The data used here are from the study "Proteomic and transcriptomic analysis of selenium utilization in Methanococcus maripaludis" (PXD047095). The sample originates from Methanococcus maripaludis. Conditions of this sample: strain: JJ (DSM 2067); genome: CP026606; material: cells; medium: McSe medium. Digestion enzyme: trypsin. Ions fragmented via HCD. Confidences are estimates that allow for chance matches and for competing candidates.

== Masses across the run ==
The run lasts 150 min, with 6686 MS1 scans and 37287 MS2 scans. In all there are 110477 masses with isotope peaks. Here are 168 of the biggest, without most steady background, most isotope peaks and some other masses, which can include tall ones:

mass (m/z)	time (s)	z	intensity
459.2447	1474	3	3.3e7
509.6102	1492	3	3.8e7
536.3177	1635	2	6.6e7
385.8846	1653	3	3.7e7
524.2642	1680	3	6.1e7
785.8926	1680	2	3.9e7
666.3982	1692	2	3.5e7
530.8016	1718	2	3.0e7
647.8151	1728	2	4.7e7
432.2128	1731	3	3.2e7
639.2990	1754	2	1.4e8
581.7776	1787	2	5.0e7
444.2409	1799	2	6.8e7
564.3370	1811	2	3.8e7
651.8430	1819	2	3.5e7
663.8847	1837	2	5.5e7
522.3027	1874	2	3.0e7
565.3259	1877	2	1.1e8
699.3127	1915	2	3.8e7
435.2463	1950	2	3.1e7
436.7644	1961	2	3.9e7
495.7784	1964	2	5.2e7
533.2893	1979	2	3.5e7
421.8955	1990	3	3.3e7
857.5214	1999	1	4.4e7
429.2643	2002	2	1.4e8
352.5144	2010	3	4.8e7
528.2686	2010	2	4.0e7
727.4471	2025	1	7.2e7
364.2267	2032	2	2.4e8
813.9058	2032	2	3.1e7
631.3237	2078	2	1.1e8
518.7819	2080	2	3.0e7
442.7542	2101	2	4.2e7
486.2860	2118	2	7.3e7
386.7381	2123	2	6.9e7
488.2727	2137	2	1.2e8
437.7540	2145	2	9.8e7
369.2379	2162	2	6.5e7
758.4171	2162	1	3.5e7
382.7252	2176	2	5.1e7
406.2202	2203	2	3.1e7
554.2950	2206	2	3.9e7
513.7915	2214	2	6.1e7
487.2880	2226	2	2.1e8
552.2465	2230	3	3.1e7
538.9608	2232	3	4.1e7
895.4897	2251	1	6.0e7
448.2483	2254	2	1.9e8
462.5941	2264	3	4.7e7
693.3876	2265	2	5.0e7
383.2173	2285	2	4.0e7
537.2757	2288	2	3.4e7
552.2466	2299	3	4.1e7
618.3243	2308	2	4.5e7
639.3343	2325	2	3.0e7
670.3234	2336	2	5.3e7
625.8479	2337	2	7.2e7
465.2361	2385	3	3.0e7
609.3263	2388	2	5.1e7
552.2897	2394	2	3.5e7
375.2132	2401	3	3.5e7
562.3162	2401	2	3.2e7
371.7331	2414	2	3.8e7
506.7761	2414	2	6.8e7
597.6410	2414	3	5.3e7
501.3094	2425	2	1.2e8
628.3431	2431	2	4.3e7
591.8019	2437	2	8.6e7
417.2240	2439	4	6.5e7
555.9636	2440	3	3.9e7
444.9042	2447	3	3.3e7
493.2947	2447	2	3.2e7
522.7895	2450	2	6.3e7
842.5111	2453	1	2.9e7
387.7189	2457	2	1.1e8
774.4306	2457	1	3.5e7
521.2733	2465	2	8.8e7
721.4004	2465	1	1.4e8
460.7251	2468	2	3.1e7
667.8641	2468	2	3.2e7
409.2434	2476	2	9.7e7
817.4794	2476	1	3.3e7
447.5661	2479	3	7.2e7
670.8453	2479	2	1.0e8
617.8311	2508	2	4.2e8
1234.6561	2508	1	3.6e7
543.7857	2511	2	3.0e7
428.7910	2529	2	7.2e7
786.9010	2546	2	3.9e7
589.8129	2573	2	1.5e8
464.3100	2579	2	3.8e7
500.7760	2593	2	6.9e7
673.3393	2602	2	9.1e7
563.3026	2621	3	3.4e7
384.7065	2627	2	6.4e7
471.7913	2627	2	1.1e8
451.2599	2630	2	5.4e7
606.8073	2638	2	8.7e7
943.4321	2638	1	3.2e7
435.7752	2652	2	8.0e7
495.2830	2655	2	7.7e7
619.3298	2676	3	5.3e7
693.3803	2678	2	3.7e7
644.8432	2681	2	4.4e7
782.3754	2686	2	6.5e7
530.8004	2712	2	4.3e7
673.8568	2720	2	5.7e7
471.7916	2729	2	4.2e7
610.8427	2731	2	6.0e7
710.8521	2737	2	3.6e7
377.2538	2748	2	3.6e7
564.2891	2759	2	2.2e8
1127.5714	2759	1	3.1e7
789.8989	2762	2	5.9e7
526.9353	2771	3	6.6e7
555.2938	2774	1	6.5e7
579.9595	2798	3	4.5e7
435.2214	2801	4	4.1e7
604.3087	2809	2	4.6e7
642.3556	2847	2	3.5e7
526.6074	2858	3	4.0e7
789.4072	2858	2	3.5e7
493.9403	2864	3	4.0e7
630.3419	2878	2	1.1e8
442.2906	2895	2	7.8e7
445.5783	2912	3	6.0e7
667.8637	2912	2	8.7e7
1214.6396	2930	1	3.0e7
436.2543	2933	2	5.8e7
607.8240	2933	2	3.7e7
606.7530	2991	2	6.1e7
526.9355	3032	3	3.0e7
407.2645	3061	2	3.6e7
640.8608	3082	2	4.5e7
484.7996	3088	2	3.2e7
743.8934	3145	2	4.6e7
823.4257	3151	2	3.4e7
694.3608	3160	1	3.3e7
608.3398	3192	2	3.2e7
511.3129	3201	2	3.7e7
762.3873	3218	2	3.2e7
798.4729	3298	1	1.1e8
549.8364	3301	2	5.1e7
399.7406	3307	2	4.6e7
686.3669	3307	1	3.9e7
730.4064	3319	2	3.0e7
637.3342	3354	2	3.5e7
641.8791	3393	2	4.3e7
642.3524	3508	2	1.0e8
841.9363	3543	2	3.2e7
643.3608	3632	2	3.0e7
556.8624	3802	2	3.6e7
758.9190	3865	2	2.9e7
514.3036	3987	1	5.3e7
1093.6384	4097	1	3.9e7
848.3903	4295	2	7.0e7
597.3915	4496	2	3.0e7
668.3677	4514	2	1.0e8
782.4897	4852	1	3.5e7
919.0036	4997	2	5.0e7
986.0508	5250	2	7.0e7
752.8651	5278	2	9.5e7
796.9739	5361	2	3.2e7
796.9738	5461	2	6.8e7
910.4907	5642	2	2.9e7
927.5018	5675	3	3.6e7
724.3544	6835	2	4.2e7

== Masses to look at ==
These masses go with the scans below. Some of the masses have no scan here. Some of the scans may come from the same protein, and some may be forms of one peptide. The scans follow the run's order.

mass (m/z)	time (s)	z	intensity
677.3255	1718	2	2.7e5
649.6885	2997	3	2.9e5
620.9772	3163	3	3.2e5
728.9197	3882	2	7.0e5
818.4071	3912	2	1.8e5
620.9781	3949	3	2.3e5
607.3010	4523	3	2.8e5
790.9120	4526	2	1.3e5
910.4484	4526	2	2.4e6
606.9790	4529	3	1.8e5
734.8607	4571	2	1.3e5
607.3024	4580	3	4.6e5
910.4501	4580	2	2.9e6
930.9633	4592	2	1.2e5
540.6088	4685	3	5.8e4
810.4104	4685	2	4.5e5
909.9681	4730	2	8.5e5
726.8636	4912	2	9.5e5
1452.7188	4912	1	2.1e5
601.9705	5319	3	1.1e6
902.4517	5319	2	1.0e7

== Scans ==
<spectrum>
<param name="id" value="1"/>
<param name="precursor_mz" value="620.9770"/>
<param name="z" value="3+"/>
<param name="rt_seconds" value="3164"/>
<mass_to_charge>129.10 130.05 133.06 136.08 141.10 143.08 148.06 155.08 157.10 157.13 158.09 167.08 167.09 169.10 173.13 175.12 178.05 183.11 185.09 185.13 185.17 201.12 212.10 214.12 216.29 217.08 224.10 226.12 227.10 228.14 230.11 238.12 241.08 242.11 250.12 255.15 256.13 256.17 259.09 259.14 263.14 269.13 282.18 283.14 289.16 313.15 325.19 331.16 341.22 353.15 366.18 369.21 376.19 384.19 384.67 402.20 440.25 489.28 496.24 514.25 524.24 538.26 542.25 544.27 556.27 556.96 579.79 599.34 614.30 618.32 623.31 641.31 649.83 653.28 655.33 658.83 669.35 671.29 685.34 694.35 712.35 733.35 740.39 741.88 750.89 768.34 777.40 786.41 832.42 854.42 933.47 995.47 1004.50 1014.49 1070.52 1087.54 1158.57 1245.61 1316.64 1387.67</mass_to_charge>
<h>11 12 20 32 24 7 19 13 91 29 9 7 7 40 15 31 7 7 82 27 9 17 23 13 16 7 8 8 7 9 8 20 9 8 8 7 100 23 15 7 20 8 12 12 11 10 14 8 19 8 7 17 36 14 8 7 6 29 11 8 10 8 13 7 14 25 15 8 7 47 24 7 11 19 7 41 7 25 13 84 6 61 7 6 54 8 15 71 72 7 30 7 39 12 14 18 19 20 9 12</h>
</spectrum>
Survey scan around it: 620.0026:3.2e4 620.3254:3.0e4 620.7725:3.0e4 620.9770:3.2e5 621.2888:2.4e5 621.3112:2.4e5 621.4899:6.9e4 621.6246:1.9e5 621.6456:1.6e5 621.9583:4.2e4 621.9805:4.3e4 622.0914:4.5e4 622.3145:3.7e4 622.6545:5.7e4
Leading candidate: unassigned

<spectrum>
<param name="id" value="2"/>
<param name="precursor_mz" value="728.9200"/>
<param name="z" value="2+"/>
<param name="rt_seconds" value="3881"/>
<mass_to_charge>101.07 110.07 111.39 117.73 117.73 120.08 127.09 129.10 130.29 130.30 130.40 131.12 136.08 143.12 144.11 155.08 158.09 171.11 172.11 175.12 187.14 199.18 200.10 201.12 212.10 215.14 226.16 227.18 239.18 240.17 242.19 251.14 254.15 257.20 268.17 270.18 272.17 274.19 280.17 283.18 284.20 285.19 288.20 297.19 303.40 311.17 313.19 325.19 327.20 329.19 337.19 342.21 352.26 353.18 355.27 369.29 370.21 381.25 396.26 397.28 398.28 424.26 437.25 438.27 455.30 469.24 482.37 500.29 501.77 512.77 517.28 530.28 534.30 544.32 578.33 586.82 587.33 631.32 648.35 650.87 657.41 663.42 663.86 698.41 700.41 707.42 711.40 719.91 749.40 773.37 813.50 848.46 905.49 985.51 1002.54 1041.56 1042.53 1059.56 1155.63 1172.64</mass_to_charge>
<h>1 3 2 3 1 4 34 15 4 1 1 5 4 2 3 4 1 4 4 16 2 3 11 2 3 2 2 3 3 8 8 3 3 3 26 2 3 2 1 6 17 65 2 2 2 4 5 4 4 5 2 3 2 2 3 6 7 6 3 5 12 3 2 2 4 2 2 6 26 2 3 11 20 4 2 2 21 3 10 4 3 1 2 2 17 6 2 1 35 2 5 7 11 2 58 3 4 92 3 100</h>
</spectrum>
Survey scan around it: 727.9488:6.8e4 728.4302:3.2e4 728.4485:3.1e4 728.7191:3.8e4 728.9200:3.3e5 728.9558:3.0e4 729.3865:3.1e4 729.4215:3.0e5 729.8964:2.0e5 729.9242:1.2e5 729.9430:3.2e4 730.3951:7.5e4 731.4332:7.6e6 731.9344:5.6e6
Leading candidate: IK(+43.01)LGPGVTNPYVR
Posterior probability: 80%
Alternative assignments: (+43.01)-IKLGPGVTNPYVR (confidence 10%)
From: 5,10-methylenetetrahydromethanopterin reductase (mer, A0A7J9P8K4)
Assignments, assuming the first:
127.09	internal GP-28
136.08	imm. Y
143.12	internal LG-28
155.08	internal GP
158.09	y1-17
171.11	internal LG
175.12	y1
201.12	internal VT
212.10	internal NP
254.15	internal PGV
257.20	a2
268.17	b2-17
274.19	y2
285.19	b2
311.17	internal GPGV
325.19	internal LGPG
342.21	internal K(+43.01)LG
381.25	b3-17
398.28	b3
437.25	y3
438.27	b4-17
455.30	b4
469.24	internal PGVTN
501.77	y9^2
517.28	y4-17
530.28	y10^2
534.30	y4
586.82	y11^2
631.32	y5-17
648.35	y5
663.86	y12-17^2
719.91	p-18^2
749.40	y6
848.46	y7
905.49	y8
985.51	y9-17
1002.54	y9
1041.56	y10-18
1042.53	y10-17
1059.56	y10
1155.63	y11-17
1172.64	y11

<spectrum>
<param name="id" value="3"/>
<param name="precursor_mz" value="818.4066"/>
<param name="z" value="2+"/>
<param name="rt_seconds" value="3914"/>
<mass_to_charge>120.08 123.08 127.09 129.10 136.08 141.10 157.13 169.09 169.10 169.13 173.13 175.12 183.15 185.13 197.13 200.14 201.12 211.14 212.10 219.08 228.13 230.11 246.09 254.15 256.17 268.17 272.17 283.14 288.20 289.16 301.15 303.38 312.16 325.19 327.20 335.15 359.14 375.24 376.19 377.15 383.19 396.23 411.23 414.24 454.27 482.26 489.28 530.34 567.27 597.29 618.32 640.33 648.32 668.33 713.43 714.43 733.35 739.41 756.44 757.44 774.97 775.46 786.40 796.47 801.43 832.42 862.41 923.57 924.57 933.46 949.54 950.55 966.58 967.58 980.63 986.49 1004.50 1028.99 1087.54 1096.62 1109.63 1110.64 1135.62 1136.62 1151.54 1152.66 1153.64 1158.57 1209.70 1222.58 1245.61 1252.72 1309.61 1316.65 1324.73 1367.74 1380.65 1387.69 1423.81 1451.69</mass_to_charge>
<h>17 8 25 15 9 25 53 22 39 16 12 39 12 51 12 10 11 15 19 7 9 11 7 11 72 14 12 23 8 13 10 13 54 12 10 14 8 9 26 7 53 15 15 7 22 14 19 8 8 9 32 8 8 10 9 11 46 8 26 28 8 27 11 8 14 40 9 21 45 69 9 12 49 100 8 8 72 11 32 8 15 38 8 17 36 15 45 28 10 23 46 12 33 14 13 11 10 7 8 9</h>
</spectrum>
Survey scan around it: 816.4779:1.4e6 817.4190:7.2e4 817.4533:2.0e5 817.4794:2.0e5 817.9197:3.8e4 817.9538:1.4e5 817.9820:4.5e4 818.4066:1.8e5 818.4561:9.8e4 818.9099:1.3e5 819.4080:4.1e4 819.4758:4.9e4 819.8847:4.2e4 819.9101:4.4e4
Leading candidate: AIAASAM(+15.99)ATVDELSGGR
Posterior probability: 99%
From: 5,10-methylenetetrahydromethanopterin reductase (mer, A0A7J9P8K4)
Assignments:
157.13	a2
175.12	y1
185.13	b2
212.10	internal AAS-18
230.11	internal AAS
256.17	b3
289.16	y3
301.15	internal AASA
327.20	b4
376.19	y4
377.15	internal ASAM(+15.99)
396.23	b5-18
414.24	b5
489.28	y5
567.27	y11-18^2
618.32	y6
733.35	y7
786.40	p-64^2
832.42	y8
933.46	y9
986.49	y10-18
1004.50	y10
1087.54	y11-64
1151.54	y11
1158.57	y12-64
1222.58	y12
1245.61	y13-64
1309.61	y13
1316.65	y14-64
1380.65	y14
1387.69	y15-64
1451.69	y15

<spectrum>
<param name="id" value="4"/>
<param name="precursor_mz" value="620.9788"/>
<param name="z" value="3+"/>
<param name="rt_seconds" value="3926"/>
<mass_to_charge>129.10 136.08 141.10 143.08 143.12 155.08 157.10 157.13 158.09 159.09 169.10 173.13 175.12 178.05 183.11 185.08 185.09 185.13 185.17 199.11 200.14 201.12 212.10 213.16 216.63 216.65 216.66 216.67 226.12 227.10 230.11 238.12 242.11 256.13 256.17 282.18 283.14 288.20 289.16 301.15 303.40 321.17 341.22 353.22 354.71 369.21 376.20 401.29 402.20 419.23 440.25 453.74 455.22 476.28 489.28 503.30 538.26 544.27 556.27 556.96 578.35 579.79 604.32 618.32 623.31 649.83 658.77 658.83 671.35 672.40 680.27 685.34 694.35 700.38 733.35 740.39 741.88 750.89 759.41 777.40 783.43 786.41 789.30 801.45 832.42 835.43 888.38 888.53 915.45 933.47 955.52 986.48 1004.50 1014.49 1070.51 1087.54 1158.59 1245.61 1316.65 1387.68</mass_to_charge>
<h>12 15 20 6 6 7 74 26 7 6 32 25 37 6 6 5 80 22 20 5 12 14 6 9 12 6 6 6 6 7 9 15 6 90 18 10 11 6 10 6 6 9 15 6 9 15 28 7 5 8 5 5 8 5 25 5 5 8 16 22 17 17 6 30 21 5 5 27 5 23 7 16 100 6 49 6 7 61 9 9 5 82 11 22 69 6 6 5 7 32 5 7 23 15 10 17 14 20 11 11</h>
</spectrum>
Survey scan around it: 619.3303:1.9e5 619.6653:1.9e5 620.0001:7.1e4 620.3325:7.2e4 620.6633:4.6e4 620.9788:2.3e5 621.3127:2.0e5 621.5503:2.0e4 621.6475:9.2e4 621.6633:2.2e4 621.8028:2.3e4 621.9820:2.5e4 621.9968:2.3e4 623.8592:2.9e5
Leading candidate: no reliable match

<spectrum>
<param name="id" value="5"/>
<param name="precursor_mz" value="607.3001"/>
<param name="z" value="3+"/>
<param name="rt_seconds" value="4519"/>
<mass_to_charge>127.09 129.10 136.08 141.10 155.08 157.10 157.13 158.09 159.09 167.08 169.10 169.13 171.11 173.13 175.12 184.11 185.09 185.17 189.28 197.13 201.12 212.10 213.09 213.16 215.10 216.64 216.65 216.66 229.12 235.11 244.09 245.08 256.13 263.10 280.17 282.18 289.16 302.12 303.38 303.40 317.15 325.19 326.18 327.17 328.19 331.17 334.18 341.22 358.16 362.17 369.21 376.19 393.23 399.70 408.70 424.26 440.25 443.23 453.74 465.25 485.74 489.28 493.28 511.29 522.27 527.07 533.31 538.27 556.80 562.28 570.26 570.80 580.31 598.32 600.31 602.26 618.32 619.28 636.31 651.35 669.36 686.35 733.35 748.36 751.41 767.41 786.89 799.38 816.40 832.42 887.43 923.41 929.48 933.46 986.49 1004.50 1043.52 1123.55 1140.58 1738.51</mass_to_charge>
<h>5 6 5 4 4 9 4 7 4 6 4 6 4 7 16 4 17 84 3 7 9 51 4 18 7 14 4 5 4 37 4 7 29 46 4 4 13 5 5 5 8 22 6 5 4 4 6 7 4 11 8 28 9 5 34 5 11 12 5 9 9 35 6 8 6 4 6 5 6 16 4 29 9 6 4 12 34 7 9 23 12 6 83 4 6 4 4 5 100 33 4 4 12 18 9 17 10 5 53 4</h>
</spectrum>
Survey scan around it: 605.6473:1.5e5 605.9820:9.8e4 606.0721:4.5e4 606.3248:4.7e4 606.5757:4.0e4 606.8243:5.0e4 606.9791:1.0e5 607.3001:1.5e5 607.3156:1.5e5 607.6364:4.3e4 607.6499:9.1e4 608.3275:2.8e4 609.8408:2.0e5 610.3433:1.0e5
Compared with scan 3, the neutral mass is about 184.08 Da heavier. Recurring here: that scan's y3, y4, y5, y6, y7, y8, y9 and y10. Shifted by that mass: that scan's b2 to 369.21 (b4 here), b3 to 440.25 (b5 here), b4 to 511.29 (b6 here), b5 to 598.32 (b7 here).
Leading candidate: SPAIAASAM(+15.99)ATVDELSGGR
Posterior probability: 99%
From: 5,10-methylenetetrahydromethanopterin reductase (mer, A0A7J9P8K4)
Assignments:
141.10	internal PA-28
157.10	a2
158.09	y1-17
167.08	b2-18
169.10	internal PA
173.13	internal TV-28
175.12	y1
185.09	b2
201.12	internal TV
215.10	internal VD
245.08	internal DE
256.13	b3
282.18	internal PAI
289.16	y3
341.22	a4
358.16	internal DEL
369.21	b4
376.19	y4
424.26	internal PAIAA
440.25	b5
489.28	y5
493.28	b6-18
511.29	b6
580.31	b7-18
598.32	b7
600.31	y6-18
618.32	y6
651.35	b8-18
669.36	b8
733.35	y7
816.40	b9
832.42	y8
887.43	b10
933.46	y9
986.49	y10-18
1004.50	y10

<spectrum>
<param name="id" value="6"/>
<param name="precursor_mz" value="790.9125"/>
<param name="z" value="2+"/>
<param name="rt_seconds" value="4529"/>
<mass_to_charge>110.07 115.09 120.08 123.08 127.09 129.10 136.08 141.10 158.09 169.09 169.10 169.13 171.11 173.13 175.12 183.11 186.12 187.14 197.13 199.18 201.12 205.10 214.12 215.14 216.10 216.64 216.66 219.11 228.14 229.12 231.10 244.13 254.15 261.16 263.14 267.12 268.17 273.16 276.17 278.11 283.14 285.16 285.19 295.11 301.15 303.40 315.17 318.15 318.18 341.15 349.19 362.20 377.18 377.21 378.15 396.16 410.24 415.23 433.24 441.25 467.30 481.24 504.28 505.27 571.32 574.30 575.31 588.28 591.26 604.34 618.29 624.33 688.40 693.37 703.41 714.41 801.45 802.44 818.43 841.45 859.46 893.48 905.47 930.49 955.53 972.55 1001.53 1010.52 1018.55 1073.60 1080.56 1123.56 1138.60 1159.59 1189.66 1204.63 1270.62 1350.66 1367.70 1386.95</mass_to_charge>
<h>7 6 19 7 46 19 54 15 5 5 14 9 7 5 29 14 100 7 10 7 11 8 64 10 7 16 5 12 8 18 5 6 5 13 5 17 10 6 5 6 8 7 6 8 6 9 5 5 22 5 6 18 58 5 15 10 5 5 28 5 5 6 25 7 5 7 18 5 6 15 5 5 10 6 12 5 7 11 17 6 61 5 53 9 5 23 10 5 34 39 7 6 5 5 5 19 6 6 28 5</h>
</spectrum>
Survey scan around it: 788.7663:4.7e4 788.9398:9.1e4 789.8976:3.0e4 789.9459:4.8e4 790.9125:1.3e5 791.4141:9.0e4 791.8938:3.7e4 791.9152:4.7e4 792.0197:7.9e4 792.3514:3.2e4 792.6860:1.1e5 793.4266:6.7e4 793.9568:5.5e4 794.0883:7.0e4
Leading candidate: NVYMTLGNLAAATNK
Posterior probability: 99%
From: 5,10-methylenetetrahydromethanopterin reductase (mer, A0A7J9P8K4)
Assignments:
129.10	y1-18
136.08	imm. Y
171.11	internal LG
186.12	a2
187.14	internal TL-28
197.13	internal TL-18
214.12	b2
215.14	internal TL
216.10	internal TN
228.14	internal NL
244.13	y2-17
261.16	y2
263.14	internal VY
267.12	internal YM-28
285.16	internal LGN
295.11	internal YM
315.17	internal AAAT
349.19	a3
362.20	y3
377.18	b3
378.15	internal YMT-18
396.16	internal YMT
415.23	y4-18
433.24	y4
504.28	y5
575.31	y6
591.26	b5-18
688.40	y7
802.44	y8
841.45	y9-18
859.46	y9
955.53	y10-17
972.55	y10
1073.60	y11
1204.63	y12
1367.70	y13

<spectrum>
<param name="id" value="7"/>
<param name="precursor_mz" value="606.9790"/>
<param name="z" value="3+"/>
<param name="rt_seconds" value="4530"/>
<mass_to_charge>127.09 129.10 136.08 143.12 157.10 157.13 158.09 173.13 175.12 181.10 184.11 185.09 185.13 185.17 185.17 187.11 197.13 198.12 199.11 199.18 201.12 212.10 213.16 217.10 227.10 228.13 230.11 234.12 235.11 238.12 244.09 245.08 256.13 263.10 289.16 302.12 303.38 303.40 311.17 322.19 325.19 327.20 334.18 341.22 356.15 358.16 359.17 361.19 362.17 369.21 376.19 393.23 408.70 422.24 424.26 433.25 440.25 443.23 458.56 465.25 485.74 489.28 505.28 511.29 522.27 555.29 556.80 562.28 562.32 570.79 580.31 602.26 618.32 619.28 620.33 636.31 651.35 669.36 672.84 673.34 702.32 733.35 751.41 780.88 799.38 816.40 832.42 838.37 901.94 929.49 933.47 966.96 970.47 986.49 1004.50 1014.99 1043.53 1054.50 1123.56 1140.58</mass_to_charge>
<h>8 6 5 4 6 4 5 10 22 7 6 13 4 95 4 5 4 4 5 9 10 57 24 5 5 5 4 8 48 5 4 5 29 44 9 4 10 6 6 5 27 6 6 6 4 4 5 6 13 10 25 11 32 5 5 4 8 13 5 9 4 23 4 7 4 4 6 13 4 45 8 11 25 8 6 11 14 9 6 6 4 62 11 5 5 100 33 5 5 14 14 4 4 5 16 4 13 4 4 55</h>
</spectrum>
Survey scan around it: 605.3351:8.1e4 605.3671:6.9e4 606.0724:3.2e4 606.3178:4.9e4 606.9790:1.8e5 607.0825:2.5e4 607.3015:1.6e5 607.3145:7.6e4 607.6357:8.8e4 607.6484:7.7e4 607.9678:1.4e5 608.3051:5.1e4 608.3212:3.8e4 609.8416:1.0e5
Leading candidate: SPAIAASAMATLDELSGGR as its M+1 isotope
Posterior probability: 99%
From: a variant or close relative of 5,10-methylenetetrahydromethanopterin reductase (mer, A0A7J9P8K4)
Assignments:
157.10	a2
158.09	y1-17
175.12	y1
185.09	b2
212.10	internal AAS-18
228.13	a3
230.11	internal AAS
238.12	b3-18
256.13	b3
289.16	y3
327.20	internal AIAA
341.22	a4
358.16	internal LDE
359.17	y4-17
369.21	b4
376.19	y4
422.24	b5-18
424.26	internal PAIAA
440.25	b5
489.28	y5
511.29	b6
580.31	b7-18
618.32	y6
651.35	b8-18
669.36	b8
733.35	y7

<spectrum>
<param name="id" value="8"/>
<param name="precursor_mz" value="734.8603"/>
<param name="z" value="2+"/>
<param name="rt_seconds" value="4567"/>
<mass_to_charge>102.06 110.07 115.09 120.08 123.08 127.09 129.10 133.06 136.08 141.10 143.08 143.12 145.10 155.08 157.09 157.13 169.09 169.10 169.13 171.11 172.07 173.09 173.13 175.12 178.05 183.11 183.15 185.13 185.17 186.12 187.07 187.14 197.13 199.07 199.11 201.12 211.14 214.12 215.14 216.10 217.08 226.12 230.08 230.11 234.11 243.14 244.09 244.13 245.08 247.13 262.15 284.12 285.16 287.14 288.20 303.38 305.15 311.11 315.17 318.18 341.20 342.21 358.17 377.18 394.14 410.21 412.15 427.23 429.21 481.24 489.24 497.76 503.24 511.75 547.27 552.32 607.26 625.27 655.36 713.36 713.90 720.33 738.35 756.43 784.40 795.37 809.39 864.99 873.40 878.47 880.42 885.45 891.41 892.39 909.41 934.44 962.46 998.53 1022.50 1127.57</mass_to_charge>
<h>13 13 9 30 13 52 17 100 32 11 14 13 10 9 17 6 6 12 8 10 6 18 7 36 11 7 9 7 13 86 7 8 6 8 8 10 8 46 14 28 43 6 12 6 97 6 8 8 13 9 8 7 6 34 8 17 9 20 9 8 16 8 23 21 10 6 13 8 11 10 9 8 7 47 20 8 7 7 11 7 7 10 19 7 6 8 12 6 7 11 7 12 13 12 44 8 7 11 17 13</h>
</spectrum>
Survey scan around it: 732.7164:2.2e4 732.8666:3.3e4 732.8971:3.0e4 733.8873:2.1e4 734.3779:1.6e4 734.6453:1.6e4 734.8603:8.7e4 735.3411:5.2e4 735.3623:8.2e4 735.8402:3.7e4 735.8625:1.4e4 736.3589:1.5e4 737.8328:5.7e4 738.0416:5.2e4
Leading candidate: NVYM(+15.99)TLGNLAAATN
Posterior probability: 99%
From: 5,10-methylenetetrahydromethanopterin reductase (mer, A0A7J9P8K4)
Assignments:
115.09	internal AA-28
133.06	y1
136.08	imm. Y
143.08	internal AA
143.12	internal LG-28
145.10	internal AT-28
155.08	internal AT-18
157.13	internal LA-28
171.11	internal LG
172.07	internal GN
173.09	internal AT
185.13	internal LA
186.12	a2
187.14	internal TL-28
197.13	internal TL-18
214.12	b2
215.14	internal TL
216.10	y2-18
217.08	y2-17
226.12	internal AAT-18
234.11	y2
244.13	internal AAT
285.16	internal LGN
287.14	y3-18
305.15	y3
311.11	internal YM(+15.99)
315.17	internal AAAT
358.17	y4-18
377.18	b3
394.14	internal YM(+15.99)T-18
412.15	internal YM(+15.99)T
429.21	y5-18
607.26	b5-18
625.27	b5
713.36	y8-18
720.33	b6-18
738.35	b6
795.37	b7
891.41	b8-18
892.39	b8-17
909.41	b8
1022.50	b9

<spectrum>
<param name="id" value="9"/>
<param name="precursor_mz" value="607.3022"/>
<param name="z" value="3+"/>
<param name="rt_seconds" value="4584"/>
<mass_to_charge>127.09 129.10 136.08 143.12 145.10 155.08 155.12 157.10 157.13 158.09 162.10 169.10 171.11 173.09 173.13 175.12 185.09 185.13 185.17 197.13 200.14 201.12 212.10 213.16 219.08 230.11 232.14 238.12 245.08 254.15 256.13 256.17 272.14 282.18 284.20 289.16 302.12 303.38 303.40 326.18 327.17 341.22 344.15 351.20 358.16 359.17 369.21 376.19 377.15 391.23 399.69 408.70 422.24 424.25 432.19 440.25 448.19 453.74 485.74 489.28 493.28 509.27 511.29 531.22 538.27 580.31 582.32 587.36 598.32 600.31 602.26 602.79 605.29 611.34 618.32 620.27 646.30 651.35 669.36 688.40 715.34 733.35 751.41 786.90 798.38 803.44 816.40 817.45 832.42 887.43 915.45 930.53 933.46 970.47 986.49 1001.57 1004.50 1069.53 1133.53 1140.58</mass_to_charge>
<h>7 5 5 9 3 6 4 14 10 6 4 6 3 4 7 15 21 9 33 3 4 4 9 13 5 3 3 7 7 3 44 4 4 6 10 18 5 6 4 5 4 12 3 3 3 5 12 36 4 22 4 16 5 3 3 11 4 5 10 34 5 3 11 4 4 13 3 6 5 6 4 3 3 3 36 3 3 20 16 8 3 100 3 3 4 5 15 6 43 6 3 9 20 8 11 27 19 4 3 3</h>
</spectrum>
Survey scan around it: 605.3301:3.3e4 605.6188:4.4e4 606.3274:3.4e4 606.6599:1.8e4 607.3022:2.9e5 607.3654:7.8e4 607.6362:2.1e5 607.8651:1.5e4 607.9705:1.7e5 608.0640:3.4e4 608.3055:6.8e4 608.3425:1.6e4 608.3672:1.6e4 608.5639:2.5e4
Same precursor as scan 5. The peaks in common include that scan's y3, y4, y5, y6, y7, y8, y9 and y10.
Leading candidate: SPAIAASAM(+15.99)ATVDELSGGR
Posterior probability: 99%
From: 5,10-methylenetetrahydromethanopterin reductase (mer, A0A7J9P8K4)
Assignments:
145.10	internal AT-28
155.08	internal AT-18
157.10	a2
157.13	internal AI-28
158.09	y1-17
169.10	internal PA
173.09	internal AT
173.13	internal TV-28
175.12	y1
185.09	b2
185.13	internal AI
201.12	internal TV
212.10	internal AAS-18
219.08	internal AM(+15.99)
230.11	internal AAS
232.14	y2
238.12	b3-18
245.08	internal DE
256.13	b3
256.17	internal AIA
272.14	y3-17
282.18	internal PAI
289.16	y3
341.22	a4
344.15	internal VDE
351.20	b4-18
358.16	internal DEL
359.17	y4-17
369.21	b4
376.19	y4
377.15	internal ASAM(+15.99)
422.24	b5-18
424.25	internal PAIAA
440.25	b5
489.28	y5
493.28	b6-18
511.29	b6
580.31	b7-18
598.32	b7
600.31	y6-18
602.79	y12-18^2
618.32	y6
646.30	y13-18^2
651.35	b8-18
669.36	b8
715.34	y7-18
733.35	y7
798.38	b9-18
816.40	b9
832.42	y8
887.43	b10
915.45	y9-18
933.46	y9
970.47	b11-18
986.49	y10-18
1004.50	y10
1133.53	y11-18

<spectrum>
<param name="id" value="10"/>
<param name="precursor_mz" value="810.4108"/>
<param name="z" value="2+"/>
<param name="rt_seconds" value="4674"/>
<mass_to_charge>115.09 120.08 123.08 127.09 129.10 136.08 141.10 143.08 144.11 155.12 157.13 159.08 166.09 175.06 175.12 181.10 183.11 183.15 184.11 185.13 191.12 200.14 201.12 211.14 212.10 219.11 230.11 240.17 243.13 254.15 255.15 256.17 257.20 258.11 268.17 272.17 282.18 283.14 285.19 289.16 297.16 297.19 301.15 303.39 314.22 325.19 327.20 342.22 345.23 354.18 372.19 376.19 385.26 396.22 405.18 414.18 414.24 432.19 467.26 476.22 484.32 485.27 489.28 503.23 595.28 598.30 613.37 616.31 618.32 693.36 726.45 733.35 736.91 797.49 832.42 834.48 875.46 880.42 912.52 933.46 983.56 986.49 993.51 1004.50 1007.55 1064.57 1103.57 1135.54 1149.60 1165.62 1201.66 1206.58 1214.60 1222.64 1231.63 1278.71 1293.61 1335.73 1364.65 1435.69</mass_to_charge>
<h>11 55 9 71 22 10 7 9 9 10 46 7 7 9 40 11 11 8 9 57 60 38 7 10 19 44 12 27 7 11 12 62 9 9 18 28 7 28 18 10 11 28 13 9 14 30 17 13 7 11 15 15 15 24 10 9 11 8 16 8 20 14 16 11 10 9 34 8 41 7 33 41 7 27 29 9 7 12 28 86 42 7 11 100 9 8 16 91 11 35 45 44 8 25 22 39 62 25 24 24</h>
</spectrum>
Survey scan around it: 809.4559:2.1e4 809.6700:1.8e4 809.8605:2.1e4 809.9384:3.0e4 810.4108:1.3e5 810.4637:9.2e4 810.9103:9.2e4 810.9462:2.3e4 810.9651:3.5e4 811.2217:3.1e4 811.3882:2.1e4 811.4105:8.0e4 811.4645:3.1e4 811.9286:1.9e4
Relative to scan 3, this peptide measures about 15.99 Da lighter. The peaks in common include that scan's y3, y4, y5, y6, y7, y8, y9 and y10. Moved by the same mass: scan 3's y11 to 1135.54, y12 to 1206.58, y13 to 1293.61, y14 to 1364.65, y15 to 1435.69.
Leading candidate: AIAASAMATVDELSGGR
Posterior probability: 99%
From: 5,10-methylenetetrahydromethanopterin reductase (mer, A0A7J9P8K4)
Assignments:
115.09	internal AA-28
143.08	internal AA
157.13	a2
159.08	internal AS
175.12	y1
183.11	internal TV-18
185.13	b2
201.12	internal TV
212.10	internal AAS-18
230.11	internal AAS
243.13	internal EL
256.17	b3
289.16	y3
301.15	internal AASA
327.20	b4
376.19	y4
396.22	b5-18
414.24	b5
467.26	b6-18
485.27	b6
489.28	y5
595.28	y12-17^2
598.30	b7-18
616.31	b7
618.32	y6
733.35	y7
832.42	y8
933.46	y9
986.49	y10-18
1004.50	y10
1135.54	y11
1206.58	y12
1293.61	y13
1364.65	y14
1435.69	y15

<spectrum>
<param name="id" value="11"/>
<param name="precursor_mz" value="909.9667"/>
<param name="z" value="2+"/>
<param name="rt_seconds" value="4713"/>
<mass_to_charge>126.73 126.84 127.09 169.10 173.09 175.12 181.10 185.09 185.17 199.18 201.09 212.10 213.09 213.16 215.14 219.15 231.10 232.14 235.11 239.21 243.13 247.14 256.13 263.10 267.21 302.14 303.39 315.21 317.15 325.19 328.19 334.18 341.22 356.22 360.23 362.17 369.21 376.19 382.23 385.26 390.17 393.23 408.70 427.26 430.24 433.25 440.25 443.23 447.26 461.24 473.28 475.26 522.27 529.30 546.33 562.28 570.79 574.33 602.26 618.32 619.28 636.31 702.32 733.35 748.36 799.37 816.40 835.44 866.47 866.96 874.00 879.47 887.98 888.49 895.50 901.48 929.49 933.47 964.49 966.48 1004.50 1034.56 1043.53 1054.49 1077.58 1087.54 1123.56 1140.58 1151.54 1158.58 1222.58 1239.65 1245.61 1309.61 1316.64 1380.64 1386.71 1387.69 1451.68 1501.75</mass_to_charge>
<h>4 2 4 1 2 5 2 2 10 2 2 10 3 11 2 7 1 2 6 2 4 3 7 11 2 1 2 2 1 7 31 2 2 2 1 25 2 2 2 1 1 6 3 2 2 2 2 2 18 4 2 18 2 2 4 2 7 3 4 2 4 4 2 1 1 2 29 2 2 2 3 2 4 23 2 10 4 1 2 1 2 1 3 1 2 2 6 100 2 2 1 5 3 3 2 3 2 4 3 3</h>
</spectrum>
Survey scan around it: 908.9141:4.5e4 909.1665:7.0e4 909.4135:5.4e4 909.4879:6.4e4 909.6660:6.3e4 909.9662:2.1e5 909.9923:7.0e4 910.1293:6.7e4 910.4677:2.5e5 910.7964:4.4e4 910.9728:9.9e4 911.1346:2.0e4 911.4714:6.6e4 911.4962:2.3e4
Leading candidate: SPAIAASAMATLDELSGGR as its M+1 isotope
Posterior probability: 55%
From: a variant or close relative of 5,10-methylenetetrahydromethanopterin reductase (mer, A0A7J9P8K4), if the peptide is right
Assignments:
175.12	y1
185.09	b2
232.14	y2
256.13	b3
341.22	a4
369.21	b4
440.25	b5
618.32	y6
733.35	y7

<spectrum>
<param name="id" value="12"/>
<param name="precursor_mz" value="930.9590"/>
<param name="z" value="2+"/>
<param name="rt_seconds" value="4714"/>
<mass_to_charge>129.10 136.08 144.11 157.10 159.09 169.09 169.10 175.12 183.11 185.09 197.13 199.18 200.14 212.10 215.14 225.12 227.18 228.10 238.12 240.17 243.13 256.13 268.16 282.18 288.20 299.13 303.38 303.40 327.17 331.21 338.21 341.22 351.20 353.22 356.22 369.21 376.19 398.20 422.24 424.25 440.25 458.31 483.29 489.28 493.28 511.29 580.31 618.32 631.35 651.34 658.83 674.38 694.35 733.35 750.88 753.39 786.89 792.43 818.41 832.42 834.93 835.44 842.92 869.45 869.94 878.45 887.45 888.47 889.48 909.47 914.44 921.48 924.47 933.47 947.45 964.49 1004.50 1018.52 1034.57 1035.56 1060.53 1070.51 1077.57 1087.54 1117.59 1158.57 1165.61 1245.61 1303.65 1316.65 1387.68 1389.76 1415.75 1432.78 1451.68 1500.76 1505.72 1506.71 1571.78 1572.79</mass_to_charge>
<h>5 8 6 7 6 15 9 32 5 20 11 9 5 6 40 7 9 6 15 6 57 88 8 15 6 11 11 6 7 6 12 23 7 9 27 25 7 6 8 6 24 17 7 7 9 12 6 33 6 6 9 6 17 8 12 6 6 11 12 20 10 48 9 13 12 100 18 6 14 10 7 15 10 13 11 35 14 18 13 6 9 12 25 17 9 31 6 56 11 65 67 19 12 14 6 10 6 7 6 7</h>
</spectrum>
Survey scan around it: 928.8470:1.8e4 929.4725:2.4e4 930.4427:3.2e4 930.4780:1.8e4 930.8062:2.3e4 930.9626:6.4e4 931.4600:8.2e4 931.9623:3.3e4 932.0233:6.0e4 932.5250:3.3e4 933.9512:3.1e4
Leading candidate: not identified

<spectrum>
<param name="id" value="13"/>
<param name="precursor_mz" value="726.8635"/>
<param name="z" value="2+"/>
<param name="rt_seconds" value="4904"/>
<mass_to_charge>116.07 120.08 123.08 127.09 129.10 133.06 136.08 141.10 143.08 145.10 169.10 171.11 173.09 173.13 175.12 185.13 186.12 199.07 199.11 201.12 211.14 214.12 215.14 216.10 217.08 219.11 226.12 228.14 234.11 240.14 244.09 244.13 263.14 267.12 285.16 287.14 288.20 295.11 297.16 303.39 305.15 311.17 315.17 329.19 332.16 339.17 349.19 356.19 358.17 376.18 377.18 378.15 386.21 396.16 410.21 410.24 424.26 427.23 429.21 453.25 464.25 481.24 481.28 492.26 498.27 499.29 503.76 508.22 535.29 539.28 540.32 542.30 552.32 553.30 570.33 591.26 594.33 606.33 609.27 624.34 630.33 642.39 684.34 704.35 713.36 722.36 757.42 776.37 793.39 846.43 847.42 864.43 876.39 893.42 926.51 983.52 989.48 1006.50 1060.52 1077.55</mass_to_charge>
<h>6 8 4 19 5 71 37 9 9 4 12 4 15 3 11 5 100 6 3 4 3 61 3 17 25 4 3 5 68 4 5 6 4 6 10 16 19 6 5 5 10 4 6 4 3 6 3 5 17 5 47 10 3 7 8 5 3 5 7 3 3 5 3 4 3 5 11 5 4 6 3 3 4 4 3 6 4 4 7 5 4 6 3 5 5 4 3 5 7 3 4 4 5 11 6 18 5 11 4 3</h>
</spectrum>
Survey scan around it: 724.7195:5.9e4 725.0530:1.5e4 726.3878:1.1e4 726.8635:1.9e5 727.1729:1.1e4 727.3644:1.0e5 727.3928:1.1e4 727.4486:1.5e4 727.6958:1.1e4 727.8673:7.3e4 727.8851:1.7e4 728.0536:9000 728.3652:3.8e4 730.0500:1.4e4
Relative to scan 8, the neutral mass is about 15.99 Da lighter. The peaks in common include that scan's b2, b3, y1, y2 and y3. Shifted by that mass: scan 8's b5 to 609.27, b6 to 722.36, b8 to 893.42, b9 to 1006.50.
Leading candidate: NVYMTLGNLAAATN
Posterior probability: 99%
From: 5,10-methylenetetrahydromethanopterin reductase (mer, A0A7J9P8K4)
Assignments:
133.06	y1
136.08	imm. Y
143.08	internal AA
145.10	internal AT-28
171.11	internal LG
173.09	internal AT
185.13	internal LA
186.12	a2
214.12	b2
215.14	internal TL
216.10	y2-18
217.08	y2-17
226.12	internal AAT-18
228.14	internal NL
234.11	y2
244.13	internal AAT
263.14	internal VY
267.12	internal YM-28
285.16	internal LGN
287.14	y3-18
295.11	internal YM
305.15	y3
315.17	internal AAAT
349.19	a3
356.19	internal GNLA
358.17	y4-18
376.18	y4
377.18	b3
378.15	internal YMT-18
386.21	internal TLGN
396.16	internal YMT
429.21	y5-18
508.22	b4
542.30	y6-18
591.26	b5-18
609.27	b5
704.35	b6-18
713.36	y8-18
722.36	b6
876.39	b8-17
893.42	b8
989.48	b9-17
1006.50	b9
1060.52	b10-17
1077.55	b10

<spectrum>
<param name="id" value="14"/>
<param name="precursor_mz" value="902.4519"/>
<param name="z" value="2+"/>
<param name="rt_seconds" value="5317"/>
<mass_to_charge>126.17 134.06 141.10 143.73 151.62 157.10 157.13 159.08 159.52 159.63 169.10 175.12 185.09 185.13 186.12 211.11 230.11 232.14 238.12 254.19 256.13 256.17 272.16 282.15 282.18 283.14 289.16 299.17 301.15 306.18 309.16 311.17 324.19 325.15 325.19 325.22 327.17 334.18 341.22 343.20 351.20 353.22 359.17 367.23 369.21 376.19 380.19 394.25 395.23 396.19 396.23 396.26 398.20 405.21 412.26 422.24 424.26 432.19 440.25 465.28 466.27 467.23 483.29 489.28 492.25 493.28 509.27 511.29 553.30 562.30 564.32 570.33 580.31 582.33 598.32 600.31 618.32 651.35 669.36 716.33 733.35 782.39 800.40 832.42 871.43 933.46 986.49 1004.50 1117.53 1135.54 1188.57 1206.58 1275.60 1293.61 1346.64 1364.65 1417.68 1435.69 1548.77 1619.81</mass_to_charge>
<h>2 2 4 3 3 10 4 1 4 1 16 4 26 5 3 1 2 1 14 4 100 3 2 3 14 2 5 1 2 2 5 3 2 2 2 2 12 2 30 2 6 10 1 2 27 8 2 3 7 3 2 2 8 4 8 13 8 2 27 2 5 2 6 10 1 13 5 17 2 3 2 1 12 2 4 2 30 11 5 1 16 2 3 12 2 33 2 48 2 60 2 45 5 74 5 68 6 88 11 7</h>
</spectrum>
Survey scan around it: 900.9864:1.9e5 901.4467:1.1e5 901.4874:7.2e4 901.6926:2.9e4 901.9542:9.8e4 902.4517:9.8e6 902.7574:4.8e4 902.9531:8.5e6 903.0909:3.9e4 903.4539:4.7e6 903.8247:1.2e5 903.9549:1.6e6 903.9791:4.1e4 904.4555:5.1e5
Against scan 5, the neutral mass is about 15.99 Da lighter. Shared peaks include scan 5's y3, y4, y5, y6, y7, y8, y9 and y10. Moved by the same mass: that scan's b9 to 800.40, b10 to 871.43.
Leading candidate: SPAIAASAMATVDELSGGR
Posterior probability: 99%
From: 5,10-methylenetetrahydromethanopterin reductase (mer, A0A7J9P8K4)
Assignments:
141.10	internal PA-28
157.10	a2
157.13	internal AI-28
159.08	internal AS
169.10	internal PA
175.12	y1
185.09	b2
185.13	internal AI
230.11	internal AAS
232.14	y2
238.12	b3-18
256.13	b3
256.17	internal AIA
272.16	internal ATV
282.18	internal PAI
289.16	y3
301.15	internal AASA
341.22	a4
343.20	internal IAAS
351.20	b4-18
353.22	internal PAIA
359.17	y4-17
369.21	b4
376.19	y4
412.26	a5
422.24	b5-18
424.26	internal PAIAA
440.25	b5
483.29	a6
489.28	y5
493.28	b6-18
511.29	b6
570.33	a7
580.31	b7-18
598.32	b7
600.31	y6-18
618.32	y6
651.35	b8-18
669.36	b8
716.33	y7-17
733.35	y7
782.39	b9-18
800.40	b9
832.42	y8
871.43	b10
933.46	y9
986.49	y10-18
1004.50	y10
1117.53	y11-18
1135.54	y11
1188.57	y12-18
1206.58	y12
1275.60	y13-18
1293.61	y13
1346.64	y14-18
1364.65	y14
1417.68	y15-18
1435.69	y15
1548.77	y16
1619.81	y17

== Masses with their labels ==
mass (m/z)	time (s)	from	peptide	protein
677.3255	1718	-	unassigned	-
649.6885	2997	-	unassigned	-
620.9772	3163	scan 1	unassigned	-
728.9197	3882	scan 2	IK(+43.01)LGPGVTNPYVR (site uncertain)	mer
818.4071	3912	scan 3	AIAASAM(+15.99)ATVDELSGGR	mer
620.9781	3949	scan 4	unassigned	-
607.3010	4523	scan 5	SPAIAASAM(+15.99)ATVDELSGGR	mer
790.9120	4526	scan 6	NVYMTLGNLAAATNK	mer
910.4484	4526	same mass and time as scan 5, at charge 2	SPAIAASAM(+15.99)ATVDELSGGR	mer
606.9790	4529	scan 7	SPAIAASAMATLDELSGGR as its M+1 isotope	a variant or close relative of mer
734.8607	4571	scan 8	NVYM(+15.99)TLGNLAAATN	mer
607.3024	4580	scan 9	SPAIAASAM(+15.99)ATVDELSGGR	mer
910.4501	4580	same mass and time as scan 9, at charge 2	SPAIAASAM(+15.99)ATVDELSGGR	mer
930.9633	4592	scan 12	unassigned	-
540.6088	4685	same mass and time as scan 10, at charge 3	AIAASAMATVDELSGGR	mer
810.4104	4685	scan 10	AIAASAMATVDELSGGR	mer
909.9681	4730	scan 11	SPAIAASAMATLDELSGGR as its M+1 isotope (uncertain)	a variant or close relative of mer, if the peptide is right
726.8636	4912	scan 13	NVYMTLGNLAAATN	mer
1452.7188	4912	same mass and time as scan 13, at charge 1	NVYMTLGNLAAATN	mer
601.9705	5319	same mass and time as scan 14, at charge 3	SPAIAASAMATVDELSGGR	mer
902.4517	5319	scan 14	SPAIAASAMATVDELSGGR	mer

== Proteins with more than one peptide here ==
- Scans 2, 3, 5, 6, 7, 8, 9, 10, 13 and 14: 6 peptides of 5,10-methylenetetrahydromethanopterin reductase (mer, A0A7J9P8K4) or of its close relatives. Scan 11 may belong here too.